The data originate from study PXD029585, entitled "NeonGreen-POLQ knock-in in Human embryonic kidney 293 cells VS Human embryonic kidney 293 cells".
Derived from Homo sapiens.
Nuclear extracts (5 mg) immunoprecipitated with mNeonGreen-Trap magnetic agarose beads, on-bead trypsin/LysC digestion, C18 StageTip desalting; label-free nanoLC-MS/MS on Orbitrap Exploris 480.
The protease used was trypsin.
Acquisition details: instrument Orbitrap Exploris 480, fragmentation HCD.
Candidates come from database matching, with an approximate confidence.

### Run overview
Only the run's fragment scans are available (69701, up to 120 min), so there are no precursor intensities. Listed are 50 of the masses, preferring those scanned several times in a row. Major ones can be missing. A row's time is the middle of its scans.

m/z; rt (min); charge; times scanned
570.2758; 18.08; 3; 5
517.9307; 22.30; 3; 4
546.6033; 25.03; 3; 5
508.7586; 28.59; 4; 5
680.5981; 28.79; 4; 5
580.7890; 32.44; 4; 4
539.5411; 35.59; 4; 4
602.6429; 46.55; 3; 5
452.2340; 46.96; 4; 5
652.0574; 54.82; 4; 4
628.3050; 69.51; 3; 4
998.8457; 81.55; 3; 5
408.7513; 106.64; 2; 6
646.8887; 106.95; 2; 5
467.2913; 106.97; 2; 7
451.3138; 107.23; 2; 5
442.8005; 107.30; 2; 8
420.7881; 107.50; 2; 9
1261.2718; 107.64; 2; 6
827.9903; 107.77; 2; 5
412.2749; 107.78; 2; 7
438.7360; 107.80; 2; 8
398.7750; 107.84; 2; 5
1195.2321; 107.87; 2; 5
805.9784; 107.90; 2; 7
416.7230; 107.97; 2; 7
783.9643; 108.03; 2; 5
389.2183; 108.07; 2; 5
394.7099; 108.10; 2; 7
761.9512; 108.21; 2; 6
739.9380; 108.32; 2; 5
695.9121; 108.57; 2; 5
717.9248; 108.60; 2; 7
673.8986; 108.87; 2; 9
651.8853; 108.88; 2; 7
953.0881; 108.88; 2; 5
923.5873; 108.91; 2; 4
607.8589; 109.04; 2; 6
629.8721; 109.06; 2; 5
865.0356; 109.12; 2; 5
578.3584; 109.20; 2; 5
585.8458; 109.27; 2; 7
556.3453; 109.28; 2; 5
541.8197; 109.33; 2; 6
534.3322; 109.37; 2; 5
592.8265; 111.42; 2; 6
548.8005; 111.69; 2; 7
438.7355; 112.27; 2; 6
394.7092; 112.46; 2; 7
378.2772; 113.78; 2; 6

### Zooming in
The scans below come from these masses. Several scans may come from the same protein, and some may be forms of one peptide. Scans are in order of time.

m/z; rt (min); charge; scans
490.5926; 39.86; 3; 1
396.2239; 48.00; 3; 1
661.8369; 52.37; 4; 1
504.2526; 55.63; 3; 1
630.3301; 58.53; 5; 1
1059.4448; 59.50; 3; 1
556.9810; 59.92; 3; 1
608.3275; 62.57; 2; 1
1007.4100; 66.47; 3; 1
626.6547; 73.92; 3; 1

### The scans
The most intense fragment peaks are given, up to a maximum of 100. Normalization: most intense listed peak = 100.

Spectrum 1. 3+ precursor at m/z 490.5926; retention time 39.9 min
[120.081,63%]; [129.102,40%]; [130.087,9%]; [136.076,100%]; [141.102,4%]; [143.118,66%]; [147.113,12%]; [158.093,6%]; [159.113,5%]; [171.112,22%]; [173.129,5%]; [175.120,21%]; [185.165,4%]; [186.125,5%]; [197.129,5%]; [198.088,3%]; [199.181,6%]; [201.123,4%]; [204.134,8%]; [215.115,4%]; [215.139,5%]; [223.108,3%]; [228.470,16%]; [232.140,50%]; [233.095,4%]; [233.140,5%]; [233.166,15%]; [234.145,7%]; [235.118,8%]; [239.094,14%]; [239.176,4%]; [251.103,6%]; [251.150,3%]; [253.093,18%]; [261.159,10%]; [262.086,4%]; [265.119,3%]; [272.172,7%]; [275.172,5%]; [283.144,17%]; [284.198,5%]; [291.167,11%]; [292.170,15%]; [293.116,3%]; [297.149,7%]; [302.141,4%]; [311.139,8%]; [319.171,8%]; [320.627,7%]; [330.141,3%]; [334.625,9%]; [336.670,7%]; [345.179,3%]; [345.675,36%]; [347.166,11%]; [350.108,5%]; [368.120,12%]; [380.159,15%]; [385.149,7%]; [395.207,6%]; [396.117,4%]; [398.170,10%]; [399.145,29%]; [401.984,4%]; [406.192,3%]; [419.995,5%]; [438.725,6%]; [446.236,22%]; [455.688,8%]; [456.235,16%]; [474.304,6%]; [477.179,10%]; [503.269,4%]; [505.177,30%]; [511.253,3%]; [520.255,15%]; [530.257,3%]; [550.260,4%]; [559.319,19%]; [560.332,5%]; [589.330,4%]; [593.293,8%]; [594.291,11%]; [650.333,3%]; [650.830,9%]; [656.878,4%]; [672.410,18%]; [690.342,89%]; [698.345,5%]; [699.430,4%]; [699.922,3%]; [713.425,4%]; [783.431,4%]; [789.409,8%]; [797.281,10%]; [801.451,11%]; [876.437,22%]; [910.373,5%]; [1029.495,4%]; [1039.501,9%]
Possible peptides: {"GIIFYSVPHHGSR": 0.99}
From: Protein SERAC1 (SERAC1, Q96JX3)
Interpreted peaks: {"120.081": "immonium F", "136.076": "immonium Y", "143.118": "a2", "158.093": "y1-17", "171.112": "b2", "175.120": "y1", "197.129": "int VP", "223.108": "int YS-28", "233.166": "int IF-28", "235.118": "int PH", "251.103": "int YS", "261.159": "int IF", "283.144": "int FY-28", "284.198": "b3", "297.149": "y5^2", "302.141": "y3-17", "311.139": "int FY", "319.171": "y3", "336.670": "y6-18^2", "345.675": "y6^2", "380.159": "int FYS-18", "395.207": "y7^2", "398.170": "int FYS", "438.725": "y8^2", "456.235": "y4", "511.253": "y9-18^2", "520.255": "y9^2", "593.293": "y5", "650.333": "y11^2", "690.342": "y6", "789.409": "y7", "876.437": "y8", "1039.501": "y9"}
Probably co-isolated: HDDHYELIVDGR (3+, m/z 490.23): y2 232.140, b2 253.093, y3 347.166, b3 368.120, y4 446.236, b4 505.177, y5 559.319, b6 797.281, y7 801.451, b7 910.373

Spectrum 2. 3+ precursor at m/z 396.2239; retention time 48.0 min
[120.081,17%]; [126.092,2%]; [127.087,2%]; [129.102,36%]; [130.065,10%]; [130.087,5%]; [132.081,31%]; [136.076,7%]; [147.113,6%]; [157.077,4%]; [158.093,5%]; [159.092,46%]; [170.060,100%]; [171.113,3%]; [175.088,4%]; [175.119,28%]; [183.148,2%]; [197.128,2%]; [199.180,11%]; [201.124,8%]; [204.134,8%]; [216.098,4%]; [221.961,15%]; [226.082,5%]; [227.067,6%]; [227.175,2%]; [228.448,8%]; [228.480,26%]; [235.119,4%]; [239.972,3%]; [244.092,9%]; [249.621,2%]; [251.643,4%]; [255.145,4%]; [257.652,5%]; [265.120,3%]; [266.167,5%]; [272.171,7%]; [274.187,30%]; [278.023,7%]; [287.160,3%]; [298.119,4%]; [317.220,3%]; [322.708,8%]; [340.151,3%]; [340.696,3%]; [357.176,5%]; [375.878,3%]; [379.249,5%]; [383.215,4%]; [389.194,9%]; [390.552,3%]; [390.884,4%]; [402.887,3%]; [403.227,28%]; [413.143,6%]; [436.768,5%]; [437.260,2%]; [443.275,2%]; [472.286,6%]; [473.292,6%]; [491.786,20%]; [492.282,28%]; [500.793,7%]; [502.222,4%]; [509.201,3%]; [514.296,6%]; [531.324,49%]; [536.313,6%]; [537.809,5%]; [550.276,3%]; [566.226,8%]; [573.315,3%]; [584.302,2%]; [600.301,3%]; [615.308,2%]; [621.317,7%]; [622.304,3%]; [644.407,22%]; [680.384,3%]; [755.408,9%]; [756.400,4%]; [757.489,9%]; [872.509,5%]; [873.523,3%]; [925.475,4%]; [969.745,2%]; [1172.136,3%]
Possible peptides: {"WQDIIKEVR": 0.99}
From: Serine/threonine-protein kinase TAO2 (TAOK2, Q9UL54)
Interpreted peaks: {"158.093": "y1-17", "159.092": "immonium W", "175.119": "y1", "257.652": "y4-17^2", "266.167": "y4^2", "274.187": "y2", "298.119": "b2-17", "322.708": "y5^2", "357.176": "int QDI", "379.249": "y6^2", "390.552": "p-17^3", "390.884": "p-17^3 13C", "403.227": "y3", "413.143": "b3-17", "436.768": "y7^2", "491.786": "y8-18^2", "492.282": "y8-17^2", "500.793": "y8^2", "514.296": "y4-17", "531.324": "y4", "644.407": "y5", "757.489": "y6", "872.509": "y7"}

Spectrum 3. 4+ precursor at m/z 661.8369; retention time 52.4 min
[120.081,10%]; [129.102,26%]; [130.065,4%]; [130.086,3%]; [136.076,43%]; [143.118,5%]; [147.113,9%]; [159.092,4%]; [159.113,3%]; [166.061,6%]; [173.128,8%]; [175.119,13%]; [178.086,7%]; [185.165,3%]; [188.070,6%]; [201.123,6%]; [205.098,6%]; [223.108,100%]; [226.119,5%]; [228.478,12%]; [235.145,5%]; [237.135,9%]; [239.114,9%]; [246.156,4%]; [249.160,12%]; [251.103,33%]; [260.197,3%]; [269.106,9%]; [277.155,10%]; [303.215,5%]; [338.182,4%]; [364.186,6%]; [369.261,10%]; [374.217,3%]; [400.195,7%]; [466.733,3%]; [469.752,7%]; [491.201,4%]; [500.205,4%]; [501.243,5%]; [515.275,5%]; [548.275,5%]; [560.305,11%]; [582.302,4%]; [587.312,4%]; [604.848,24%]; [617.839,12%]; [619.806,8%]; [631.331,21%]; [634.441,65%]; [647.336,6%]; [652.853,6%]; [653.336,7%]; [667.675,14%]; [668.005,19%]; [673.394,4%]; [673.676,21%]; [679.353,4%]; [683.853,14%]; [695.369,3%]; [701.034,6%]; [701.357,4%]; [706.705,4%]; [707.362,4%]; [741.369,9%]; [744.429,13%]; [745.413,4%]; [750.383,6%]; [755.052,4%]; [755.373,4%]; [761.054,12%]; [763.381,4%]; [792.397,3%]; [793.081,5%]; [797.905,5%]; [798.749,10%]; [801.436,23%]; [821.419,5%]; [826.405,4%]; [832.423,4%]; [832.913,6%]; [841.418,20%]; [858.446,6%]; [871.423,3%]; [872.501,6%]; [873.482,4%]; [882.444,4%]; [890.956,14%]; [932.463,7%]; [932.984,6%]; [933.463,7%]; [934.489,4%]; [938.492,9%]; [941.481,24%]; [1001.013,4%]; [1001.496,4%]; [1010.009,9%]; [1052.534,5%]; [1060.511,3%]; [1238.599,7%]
Possible peptides: {"SYIYVHTVSLDKGENHGIAWQAR": 0.99}
From: Protein SERAC1 (SERAC1, Q96JX3)
Interpreted peaks: {"136.076": "immonium Y", "159.092": "immonium W", "173.128": "int TV-28", "175.119": "y1", "201.123": "int TV", "223.108": "a2", "237.135": "int VH", "239.114": "int HT", "246.156": "y2", "249.160": "int YI-28", "251.103": "b2", "277.155": "int YI", "338.182": "int VHT", "364.186": "b3", "374.217": "y3", "400.195": "int YVH", "469.752": "y8^2", "501.243": "int YVHT", "582.302": "b10^2", "619.806": "y11^2", "631.331": "y5", "673.676": "y18^3", "683.853": "y12^2", "706.705": "y19^3", "741.369": "y13^2", "761.054": "y20^3", "763.381": "b6", "797.905": "y14^2", "798.749": "y21^3", "801.436": "y7", "832.423": "y15-18^2", "832.913": "y15-17^2", "841.418": "y15^2", "882.444": "y16-17^2", "890.956": "y16^2", "938.492": "y8", "941.481": "y17^2", "1001.013": "y18-18^2", "1001.496": "y18-17^2", "1010.009": "y18^2", "1052.534": "y9", "1238.599": "y11"}
Probably co-isolated: HLLEGQNASVLAYGPTGAGK (3+, m/z 661.68): y1 147.113, y7 587.312, y8 750.383, b7 792.397, y9 821.419

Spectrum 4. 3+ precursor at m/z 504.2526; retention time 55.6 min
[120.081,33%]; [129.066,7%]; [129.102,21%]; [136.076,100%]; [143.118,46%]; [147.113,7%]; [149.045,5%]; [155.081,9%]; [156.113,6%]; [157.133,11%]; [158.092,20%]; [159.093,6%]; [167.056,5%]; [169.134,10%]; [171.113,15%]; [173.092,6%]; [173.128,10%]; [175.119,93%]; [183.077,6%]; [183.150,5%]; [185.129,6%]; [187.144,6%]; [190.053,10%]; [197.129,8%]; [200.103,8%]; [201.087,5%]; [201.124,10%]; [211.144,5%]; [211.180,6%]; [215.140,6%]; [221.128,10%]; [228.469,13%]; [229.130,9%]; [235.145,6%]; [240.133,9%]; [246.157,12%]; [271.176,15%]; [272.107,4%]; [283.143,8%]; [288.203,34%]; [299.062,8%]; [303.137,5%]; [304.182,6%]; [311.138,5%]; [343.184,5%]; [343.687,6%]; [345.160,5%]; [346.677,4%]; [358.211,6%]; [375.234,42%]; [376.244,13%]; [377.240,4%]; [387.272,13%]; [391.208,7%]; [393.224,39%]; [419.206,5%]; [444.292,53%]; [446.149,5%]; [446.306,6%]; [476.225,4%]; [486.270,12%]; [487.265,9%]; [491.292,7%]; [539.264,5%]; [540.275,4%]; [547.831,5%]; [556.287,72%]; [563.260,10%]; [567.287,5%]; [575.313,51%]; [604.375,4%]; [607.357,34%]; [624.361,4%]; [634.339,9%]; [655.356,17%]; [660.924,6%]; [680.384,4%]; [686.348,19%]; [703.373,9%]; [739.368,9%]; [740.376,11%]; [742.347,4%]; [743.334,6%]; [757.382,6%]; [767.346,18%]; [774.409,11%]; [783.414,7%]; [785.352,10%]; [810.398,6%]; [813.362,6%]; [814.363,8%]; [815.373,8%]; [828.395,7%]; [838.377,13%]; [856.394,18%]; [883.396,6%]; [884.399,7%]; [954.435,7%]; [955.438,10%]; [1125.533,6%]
Possible peptides: {"EIGHGSFGAVYFAR": 0.99}
From: Serine/threonine-protein kinase TAO2 (TAOK2, Q9UL54) (or a close relative)
Interpreted peaks: {"120.081": "immonium F", "136.076": "immonium Y", "158.092": "y1-17", "175.119": "y1", "215.140": "a2", "229.130": "y2-17", "246.157": "y2", "393.224": "y3", "419.206": "b4-18", "476.225": "b5-18", "539.264": "y4-17", "556.287": "y4", "563.260": "b6-18", "655.356": "y5", "767.346": "b8-18", "783.414": "y7", "785.352": "b8", "828.395": "a9", "838.377": "b9-18", "856.394": "b9"}

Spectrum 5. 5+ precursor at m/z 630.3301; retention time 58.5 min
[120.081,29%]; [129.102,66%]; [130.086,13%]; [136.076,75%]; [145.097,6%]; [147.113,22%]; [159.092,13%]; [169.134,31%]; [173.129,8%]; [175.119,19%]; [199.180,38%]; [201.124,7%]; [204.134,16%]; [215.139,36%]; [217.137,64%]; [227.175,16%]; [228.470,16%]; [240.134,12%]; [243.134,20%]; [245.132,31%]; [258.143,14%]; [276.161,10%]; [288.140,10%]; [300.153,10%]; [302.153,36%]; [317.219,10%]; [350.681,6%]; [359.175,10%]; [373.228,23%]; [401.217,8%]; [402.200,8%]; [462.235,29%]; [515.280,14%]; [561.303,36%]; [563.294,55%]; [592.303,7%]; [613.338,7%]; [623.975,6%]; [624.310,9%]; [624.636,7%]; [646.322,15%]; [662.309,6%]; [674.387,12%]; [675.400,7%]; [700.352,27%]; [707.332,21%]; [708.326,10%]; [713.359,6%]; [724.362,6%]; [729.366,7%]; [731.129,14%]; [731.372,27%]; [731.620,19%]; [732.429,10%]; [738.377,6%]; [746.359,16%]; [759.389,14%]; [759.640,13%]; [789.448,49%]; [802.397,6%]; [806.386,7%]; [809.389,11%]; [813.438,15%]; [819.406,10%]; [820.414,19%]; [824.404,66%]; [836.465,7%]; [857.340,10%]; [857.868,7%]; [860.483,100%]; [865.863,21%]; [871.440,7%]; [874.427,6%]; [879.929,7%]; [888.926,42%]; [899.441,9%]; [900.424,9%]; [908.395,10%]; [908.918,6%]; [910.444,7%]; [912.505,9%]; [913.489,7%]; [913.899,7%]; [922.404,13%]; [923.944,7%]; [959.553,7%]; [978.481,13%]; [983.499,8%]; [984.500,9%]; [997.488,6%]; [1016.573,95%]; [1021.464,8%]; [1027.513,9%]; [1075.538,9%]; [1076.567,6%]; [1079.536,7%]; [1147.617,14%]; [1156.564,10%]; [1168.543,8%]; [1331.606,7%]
Possible peptides: {"ILANLDRETVQEKYQDGVYVLHPQYR": 0.90}
From: Protein SERAC1 (SERAC1, Q96JX3)
Interpreted peaks: {"136.076": "immonium Y", "175.119": "y1", "199.180": "a2", "227.175": "b2", "350.681": "y5^2", "563.294": "y4", "700.352": "y5", "729.366": "y12-17^2", "813.438": "y6", "819.406": "y13^2", "912.505": "y7"}
Probably co-isolated: KGTDIMYTGTLDCWRK (3+, m/z 629.97): y1 147.113, b4 402.200, b5 515.280, y4 592.303, b6 646.322, y5 707.332, b7 809.389, y6 820.414, y8 978.481, y9 1079.536

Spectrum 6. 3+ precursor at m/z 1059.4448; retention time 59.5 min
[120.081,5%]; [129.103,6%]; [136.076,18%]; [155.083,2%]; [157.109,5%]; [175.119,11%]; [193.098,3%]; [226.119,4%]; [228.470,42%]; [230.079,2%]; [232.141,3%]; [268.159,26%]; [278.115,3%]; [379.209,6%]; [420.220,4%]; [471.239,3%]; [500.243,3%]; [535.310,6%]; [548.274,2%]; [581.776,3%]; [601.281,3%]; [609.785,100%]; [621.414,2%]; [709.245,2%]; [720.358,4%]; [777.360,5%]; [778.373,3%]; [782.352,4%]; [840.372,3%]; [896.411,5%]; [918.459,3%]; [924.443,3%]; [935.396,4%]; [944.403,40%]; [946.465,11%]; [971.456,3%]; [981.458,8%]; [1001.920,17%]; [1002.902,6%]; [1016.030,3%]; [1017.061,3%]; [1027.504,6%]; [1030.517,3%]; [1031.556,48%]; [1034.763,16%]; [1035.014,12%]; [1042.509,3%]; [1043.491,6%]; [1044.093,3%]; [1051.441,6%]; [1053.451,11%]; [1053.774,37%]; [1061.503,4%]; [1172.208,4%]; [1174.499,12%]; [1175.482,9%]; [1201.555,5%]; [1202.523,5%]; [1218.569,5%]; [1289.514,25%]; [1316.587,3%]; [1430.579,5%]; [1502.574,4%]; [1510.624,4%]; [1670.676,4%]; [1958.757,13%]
Possible peptides: {"RGAYGGGYGGYDDYGGYNDGYGFGSDRFGR": 0.90}
From: Heterogeneous nuclear ribonucleoprotein H2 (HNRNPH2, P55795)
Interpreted peaks: {"120.081": "immonium F", "136.076": "immonium Y", "157.109": "y1-18", "175.119": "y1", "230.079": "int ND", "232.141": "y2", "268.159": "y4^2", "278.115": "int YN", "379.209": "y3", "471.239": "y8^2", "535.310": "y4", "601.281": "b7-18", "609.785": "y11^2", "777.360": "y7-17", "782.352": "b8", "896.411": "b10", "924.443": "y8-17", "935.396": "y17-18^2", "944.403": "y17^2", "981.458": "y9-17", "1001.920": "y18^2", "1053.451": "p-18^3", "1053.774": "p-17^3", "1174.499": "b12", "1201.555": "y11-17", "1218.569": "y11", "1289.514": "b13", "1316.587": "y12-17", "1510.624": "y29^2", "1958.757": "b19"}

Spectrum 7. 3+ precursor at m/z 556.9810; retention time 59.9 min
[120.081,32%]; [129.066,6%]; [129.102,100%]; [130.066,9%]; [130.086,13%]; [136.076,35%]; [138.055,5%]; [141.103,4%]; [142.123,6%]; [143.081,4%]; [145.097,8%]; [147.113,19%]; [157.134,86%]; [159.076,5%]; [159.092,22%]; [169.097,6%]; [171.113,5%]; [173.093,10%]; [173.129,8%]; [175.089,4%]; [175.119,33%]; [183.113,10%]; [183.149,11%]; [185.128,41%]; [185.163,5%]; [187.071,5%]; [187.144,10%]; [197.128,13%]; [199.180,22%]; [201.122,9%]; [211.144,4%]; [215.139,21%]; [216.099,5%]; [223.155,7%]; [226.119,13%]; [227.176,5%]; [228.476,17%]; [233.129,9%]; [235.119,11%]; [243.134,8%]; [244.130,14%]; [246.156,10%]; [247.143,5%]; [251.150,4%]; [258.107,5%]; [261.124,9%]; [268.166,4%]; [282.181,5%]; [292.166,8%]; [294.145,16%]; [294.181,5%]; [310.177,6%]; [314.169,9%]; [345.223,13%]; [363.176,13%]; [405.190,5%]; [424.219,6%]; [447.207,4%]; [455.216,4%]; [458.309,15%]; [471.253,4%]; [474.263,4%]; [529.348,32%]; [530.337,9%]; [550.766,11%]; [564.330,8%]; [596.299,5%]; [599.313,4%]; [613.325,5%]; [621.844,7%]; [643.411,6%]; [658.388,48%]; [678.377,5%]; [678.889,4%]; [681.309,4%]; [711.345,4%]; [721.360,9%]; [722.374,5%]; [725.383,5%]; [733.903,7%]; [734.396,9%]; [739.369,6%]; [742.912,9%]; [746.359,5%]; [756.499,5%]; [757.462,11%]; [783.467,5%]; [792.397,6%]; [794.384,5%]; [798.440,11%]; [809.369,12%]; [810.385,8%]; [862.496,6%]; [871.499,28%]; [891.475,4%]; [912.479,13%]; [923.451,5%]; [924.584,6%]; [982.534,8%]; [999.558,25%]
Possible peptides: {"ALEIDKQNVEALVAR": 0.99}
From: Tetratricopeptide repeat protein 14 (TTC14, Q96N46)
Interpreted peaks: {"157.134": "a2", "175.119": "y1", "185.128": "b2", "246.156": "y2", "314.169": "b3", "345.223": "y3", "458.309": "y4", "529.348": "y5", "564.330": "y10^2", "613.325": "y11-17^2", "621.844": "y11^2", "658.388": "y6", "733.903": "y13-18^2", "734.396": "y13-17^2", "742.912": "y13^2", "757.462": "y7", "798.440": "b7", "871.499": "y8", "912.479": "b8", "982.534": "y9-17", "999.558": "y9"}

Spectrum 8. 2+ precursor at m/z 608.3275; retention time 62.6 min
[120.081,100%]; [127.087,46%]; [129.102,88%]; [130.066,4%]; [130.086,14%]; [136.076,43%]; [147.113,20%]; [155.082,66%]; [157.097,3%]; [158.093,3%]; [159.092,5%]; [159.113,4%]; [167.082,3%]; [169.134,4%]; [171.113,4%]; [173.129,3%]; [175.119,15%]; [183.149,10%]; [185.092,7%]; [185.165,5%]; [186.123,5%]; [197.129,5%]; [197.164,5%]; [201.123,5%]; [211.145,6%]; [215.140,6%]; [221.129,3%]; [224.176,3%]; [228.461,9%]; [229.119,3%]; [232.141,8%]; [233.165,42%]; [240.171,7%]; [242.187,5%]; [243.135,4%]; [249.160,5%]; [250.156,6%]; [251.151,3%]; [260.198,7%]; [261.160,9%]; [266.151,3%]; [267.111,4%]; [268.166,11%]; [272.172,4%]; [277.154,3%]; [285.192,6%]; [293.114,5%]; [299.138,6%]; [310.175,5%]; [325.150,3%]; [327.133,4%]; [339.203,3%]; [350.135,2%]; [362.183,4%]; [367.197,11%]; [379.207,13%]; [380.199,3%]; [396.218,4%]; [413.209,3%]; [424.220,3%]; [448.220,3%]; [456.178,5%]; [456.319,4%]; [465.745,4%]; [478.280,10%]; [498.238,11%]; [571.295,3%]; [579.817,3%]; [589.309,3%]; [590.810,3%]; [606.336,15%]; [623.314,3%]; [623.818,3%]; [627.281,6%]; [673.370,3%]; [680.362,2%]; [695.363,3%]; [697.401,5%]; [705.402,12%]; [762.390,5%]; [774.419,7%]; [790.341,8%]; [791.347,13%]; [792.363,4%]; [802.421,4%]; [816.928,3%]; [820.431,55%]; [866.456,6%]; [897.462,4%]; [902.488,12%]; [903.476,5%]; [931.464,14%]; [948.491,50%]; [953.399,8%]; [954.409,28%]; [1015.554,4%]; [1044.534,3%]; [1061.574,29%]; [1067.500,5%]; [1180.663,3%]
Possible peptides: {"GPLQS[Formyl]VQVFGR": 0.90}
From: Small ribosomal subunit protein uS9 (RPS16, P62249)
Interpreted peaks: {"120.081": "immonium F", "127.087": "a2", "155.082": "b2", "158.093": "y1-17", "175.119": "y1", "183.149": "int PL-28", "211.145": "int PL", "232.141": "y2", "240.171": "a3", "250.156": "b3-18", "268.166": "b3", "339.203": "int PLQ", "362.183": "y3-17", "379.207": "y3", "465.745": "y8-18^2", "478.280": "y4", "579.817": "y10^2", "589.309": "y5-17", "606.336": "y5", "705.402": "y6", "802.421": "y7-18", "820.431": "y7", "931.464": "y8-17", "948.491": "y8", "1061.574": "y9"}

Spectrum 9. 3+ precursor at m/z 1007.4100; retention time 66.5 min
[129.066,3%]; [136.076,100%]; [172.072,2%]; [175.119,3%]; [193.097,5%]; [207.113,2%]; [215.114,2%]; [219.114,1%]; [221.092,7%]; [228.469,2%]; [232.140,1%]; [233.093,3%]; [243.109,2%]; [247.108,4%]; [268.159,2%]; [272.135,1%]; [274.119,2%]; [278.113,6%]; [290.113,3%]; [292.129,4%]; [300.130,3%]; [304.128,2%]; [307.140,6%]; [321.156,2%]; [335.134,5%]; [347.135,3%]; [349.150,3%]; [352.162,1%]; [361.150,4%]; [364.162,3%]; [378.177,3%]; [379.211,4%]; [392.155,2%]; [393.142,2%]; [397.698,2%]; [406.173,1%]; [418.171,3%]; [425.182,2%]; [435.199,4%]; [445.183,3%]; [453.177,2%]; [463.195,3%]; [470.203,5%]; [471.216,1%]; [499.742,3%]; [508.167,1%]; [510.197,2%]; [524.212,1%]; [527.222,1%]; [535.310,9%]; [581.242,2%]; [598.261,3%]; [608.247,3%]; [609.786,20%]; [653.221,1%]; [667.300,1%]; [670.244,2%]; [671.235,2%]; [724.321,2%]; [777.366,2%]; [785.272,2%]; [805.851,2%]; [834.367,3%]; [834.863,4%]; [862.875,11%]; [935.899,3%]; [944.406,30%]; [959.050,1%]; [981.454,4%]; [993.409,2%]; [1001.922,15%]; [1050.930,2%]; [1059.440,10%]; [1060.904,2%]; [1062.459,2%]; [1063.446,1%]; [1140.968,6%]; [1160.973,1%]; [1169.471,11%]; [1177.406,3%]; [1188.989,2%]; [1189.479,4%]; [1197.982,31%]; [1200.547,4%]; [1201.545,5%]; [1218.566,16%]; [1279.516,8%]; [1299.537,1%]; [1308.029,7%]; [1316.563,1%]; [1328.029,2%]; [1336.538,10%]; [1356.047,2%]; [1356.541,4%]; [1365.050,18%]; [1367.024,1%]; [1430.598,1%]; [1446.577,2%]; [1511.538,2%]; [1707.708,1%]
Relative to scan 6, this peptide measures about 156.10 Da lighter. Shared peaks include that scan's y2, y3, y4, y4^2, y11, y11^2, y17^2 and y18^2.
Possible peptides: {"GAYGGGYGGYDDYGGYNDGYGFGSDRFGR": 0.99}
From: Heterogeneous nuclear ribonucleoprotein H2 (HNRNPH2, P55795)
Interpreted peaks: {"129.066": "b2", "136.076": "immonium Y", "172.072": "int GGG", "175.119": "y1", "193.097": "int YG-28", "215.114": "y2-17", "221.092": "int YG", "232.140": "y2", "268.159": "y4^2", "272.135": "int DR", "274.119": "b3-18", "278.113": "int YN", "292.129": "b3", "321.156": "a4", "335.134": "int GYN", "349.150": "b4", "378.177": "a5", "379.211": "y3", "392.155": "int GGYN", "393.142": "int YND", "397.698": "y7^2", "406.173": "b5", "425.182": "int GYGF", "435.199": "a6", "445.183": "b6-18", "463.195": "b6", "499.742": "y9^2", "535.310": "y4", "608.247": "b7-18", "609.786": "y11^2", "667.300": "y12^2", "724.321": "y13^2", "777.366": "y7-17", "805.851": "y14^2", "834.367": "y15^2", "834.863": "y15^2 13C", "862.875": "y16^2", "935.899": "y17-17^2", "944.406": "y17^2", "981.454": "y9-17", "993.409": "y18-17^2", "1001.922": "y18^2", "1059.440": "y19^2", "1140.968": "y20^2", "1160.973": "y21-17^2", "1169.471": "y21^2", "1188.989": "y22-18^2", "1189.479": "y22-17^2", "1197.982": "y22^2", "1200.547": "y11-18", "1201.545": "y11-17", "1218.566": "y11", "1279.516": "y23^2", "1308.029": "y24^2", "1316.563": "y12-17", "1328.029": "y25-17^2", "1336.538": "y25^2", "1356.047": "y26-18^2", "1356.541": "y26-17^2", "1365.050": "y26^2", "1430.598": "y13-17", "1446.577": "y27^2", "1707.708": "y16-17"}

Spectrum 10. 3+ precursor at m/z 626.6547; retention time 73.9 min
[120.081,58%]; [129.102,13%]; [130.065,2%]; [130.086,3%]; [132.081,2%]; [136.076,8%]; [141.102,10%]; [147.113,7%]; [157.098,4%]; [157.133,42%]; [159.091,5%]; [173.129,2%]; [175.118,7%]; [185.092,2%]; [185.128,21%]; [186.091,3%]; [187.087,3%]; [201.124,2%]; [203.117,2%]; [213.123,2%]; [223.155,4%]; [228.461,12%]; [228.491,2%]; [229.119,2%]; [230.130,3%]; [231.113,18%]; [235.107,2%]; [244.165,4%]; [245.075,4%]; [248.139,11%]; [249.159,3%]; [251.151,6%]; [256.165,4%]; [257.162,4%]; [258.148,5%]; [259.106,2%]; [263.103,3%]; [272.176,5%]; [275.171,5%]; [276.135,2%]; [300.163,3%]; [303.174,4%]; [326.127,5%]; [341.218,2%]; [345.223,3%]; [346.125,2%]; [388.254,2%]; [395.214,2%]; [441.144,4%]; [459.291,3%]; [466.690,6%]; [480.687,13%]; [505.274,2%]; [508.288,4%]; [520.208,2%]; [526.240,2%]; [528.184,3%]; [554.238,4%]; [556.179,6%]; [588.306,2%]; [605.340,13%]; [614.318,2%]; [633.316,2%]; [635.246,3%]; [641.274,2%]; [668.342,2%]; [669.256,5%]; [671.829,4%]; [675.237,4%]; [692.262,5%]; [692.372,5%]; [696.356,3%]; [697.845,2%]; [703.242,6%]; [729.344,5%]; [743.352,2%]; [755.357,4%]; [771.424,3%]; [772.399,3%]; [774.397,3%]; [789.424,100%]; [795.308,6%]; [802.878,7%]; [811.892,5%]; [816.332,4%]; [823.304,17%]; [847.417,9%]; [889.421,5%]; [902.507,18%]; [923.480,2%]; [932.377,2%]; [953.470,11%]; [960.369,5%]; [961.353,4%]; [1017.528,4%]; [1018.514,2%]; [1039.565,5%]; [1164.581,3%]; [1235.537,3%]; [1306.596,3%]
Possible peptides: {"ALALDETFKDAEDALQK": 0.99}
From: Tetratricopeptide repeat protein 14 (TTC14, Q96N46)
Interpreted peaks: {"120.081": "immonium F", "129.102": "y1-18", "130.086": "y1-17", "147.113": "y1", "157.133": "a2", "185.128": "b2", "256.165": "b3", "257.162": "y2-18", "258.148": "y2-17", "275.171": "y2", "346.125": "int DET", "388.254": "y3", "459.291": "y4", "588.306": "b11^2", "633.316": "y11^2", "696.356": "b7-18", "697.845": "y12^2", "755.357": "y13^2", "774.397": "y7", "811.892": "y14^2", "847.417": "y15^2", "889.421": "y8", "1017.528": "y9", "1164.581": "y10"}

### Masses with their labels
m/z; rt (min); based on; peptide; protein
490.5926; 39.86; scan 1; GIIFYSVPHHGSR; SERAC1
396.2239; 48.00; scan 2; WQDIIKEVR; TAOK2
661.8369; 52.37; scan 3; SYIYVHTVSLDKGENHGIAWQAR; SERAC1
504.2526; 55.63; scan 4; EIGHGSFGAVYFAR; TAOK2 (or a close relative)
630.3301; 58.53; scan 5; ILANLDRETVQEKYQDGVYVLHPQYR; SERAC1
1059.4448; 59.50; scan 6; RGAYGGGYGGYDDYGGYNDGYGFGSDRFGR; HNRNPH2
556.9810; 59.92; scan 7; ALEIDKQNVEALVAR; TTC14
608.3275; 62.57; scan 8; GPLQS[Formyl]VQVFGR; RPS16
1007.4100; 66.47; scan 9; GAYGGGYGGYDDYGGYNDGYGFGSDRFGR; HNRNPH2
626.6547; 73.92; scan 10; ALALDETFKDAEDALQK; TTC14

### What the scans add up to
- Scans 1, 3 and 5: 3 peptides of Protein SERAC1 (SERAC1, Q96JX3). These scans cover residues 73-95, 362-387 and 526-538 of its 654 residues.
- Scans 2 and 4: 2 peptides of Serine/threonine-protein kinase TAO2 (TAOK2, Q9UL54). These scans cover residues 33-46 and 70-78 of its 1235 residues. 1 of the peptides could also come from a close relative.
- Scans 6 and 9: 2 peptides of Heterogeneous nuclear ribonucleoprotein H2 (HNRNPH2, P55795). These scans cover residues 233-262 of its 449 residues.
- Scans 7 and 10: 2 peptides of Tetratricopeptide repeat protein 14 (TTC14, Q96N46). These scans cover residues 333-347 and 408-424 of its 770 residues.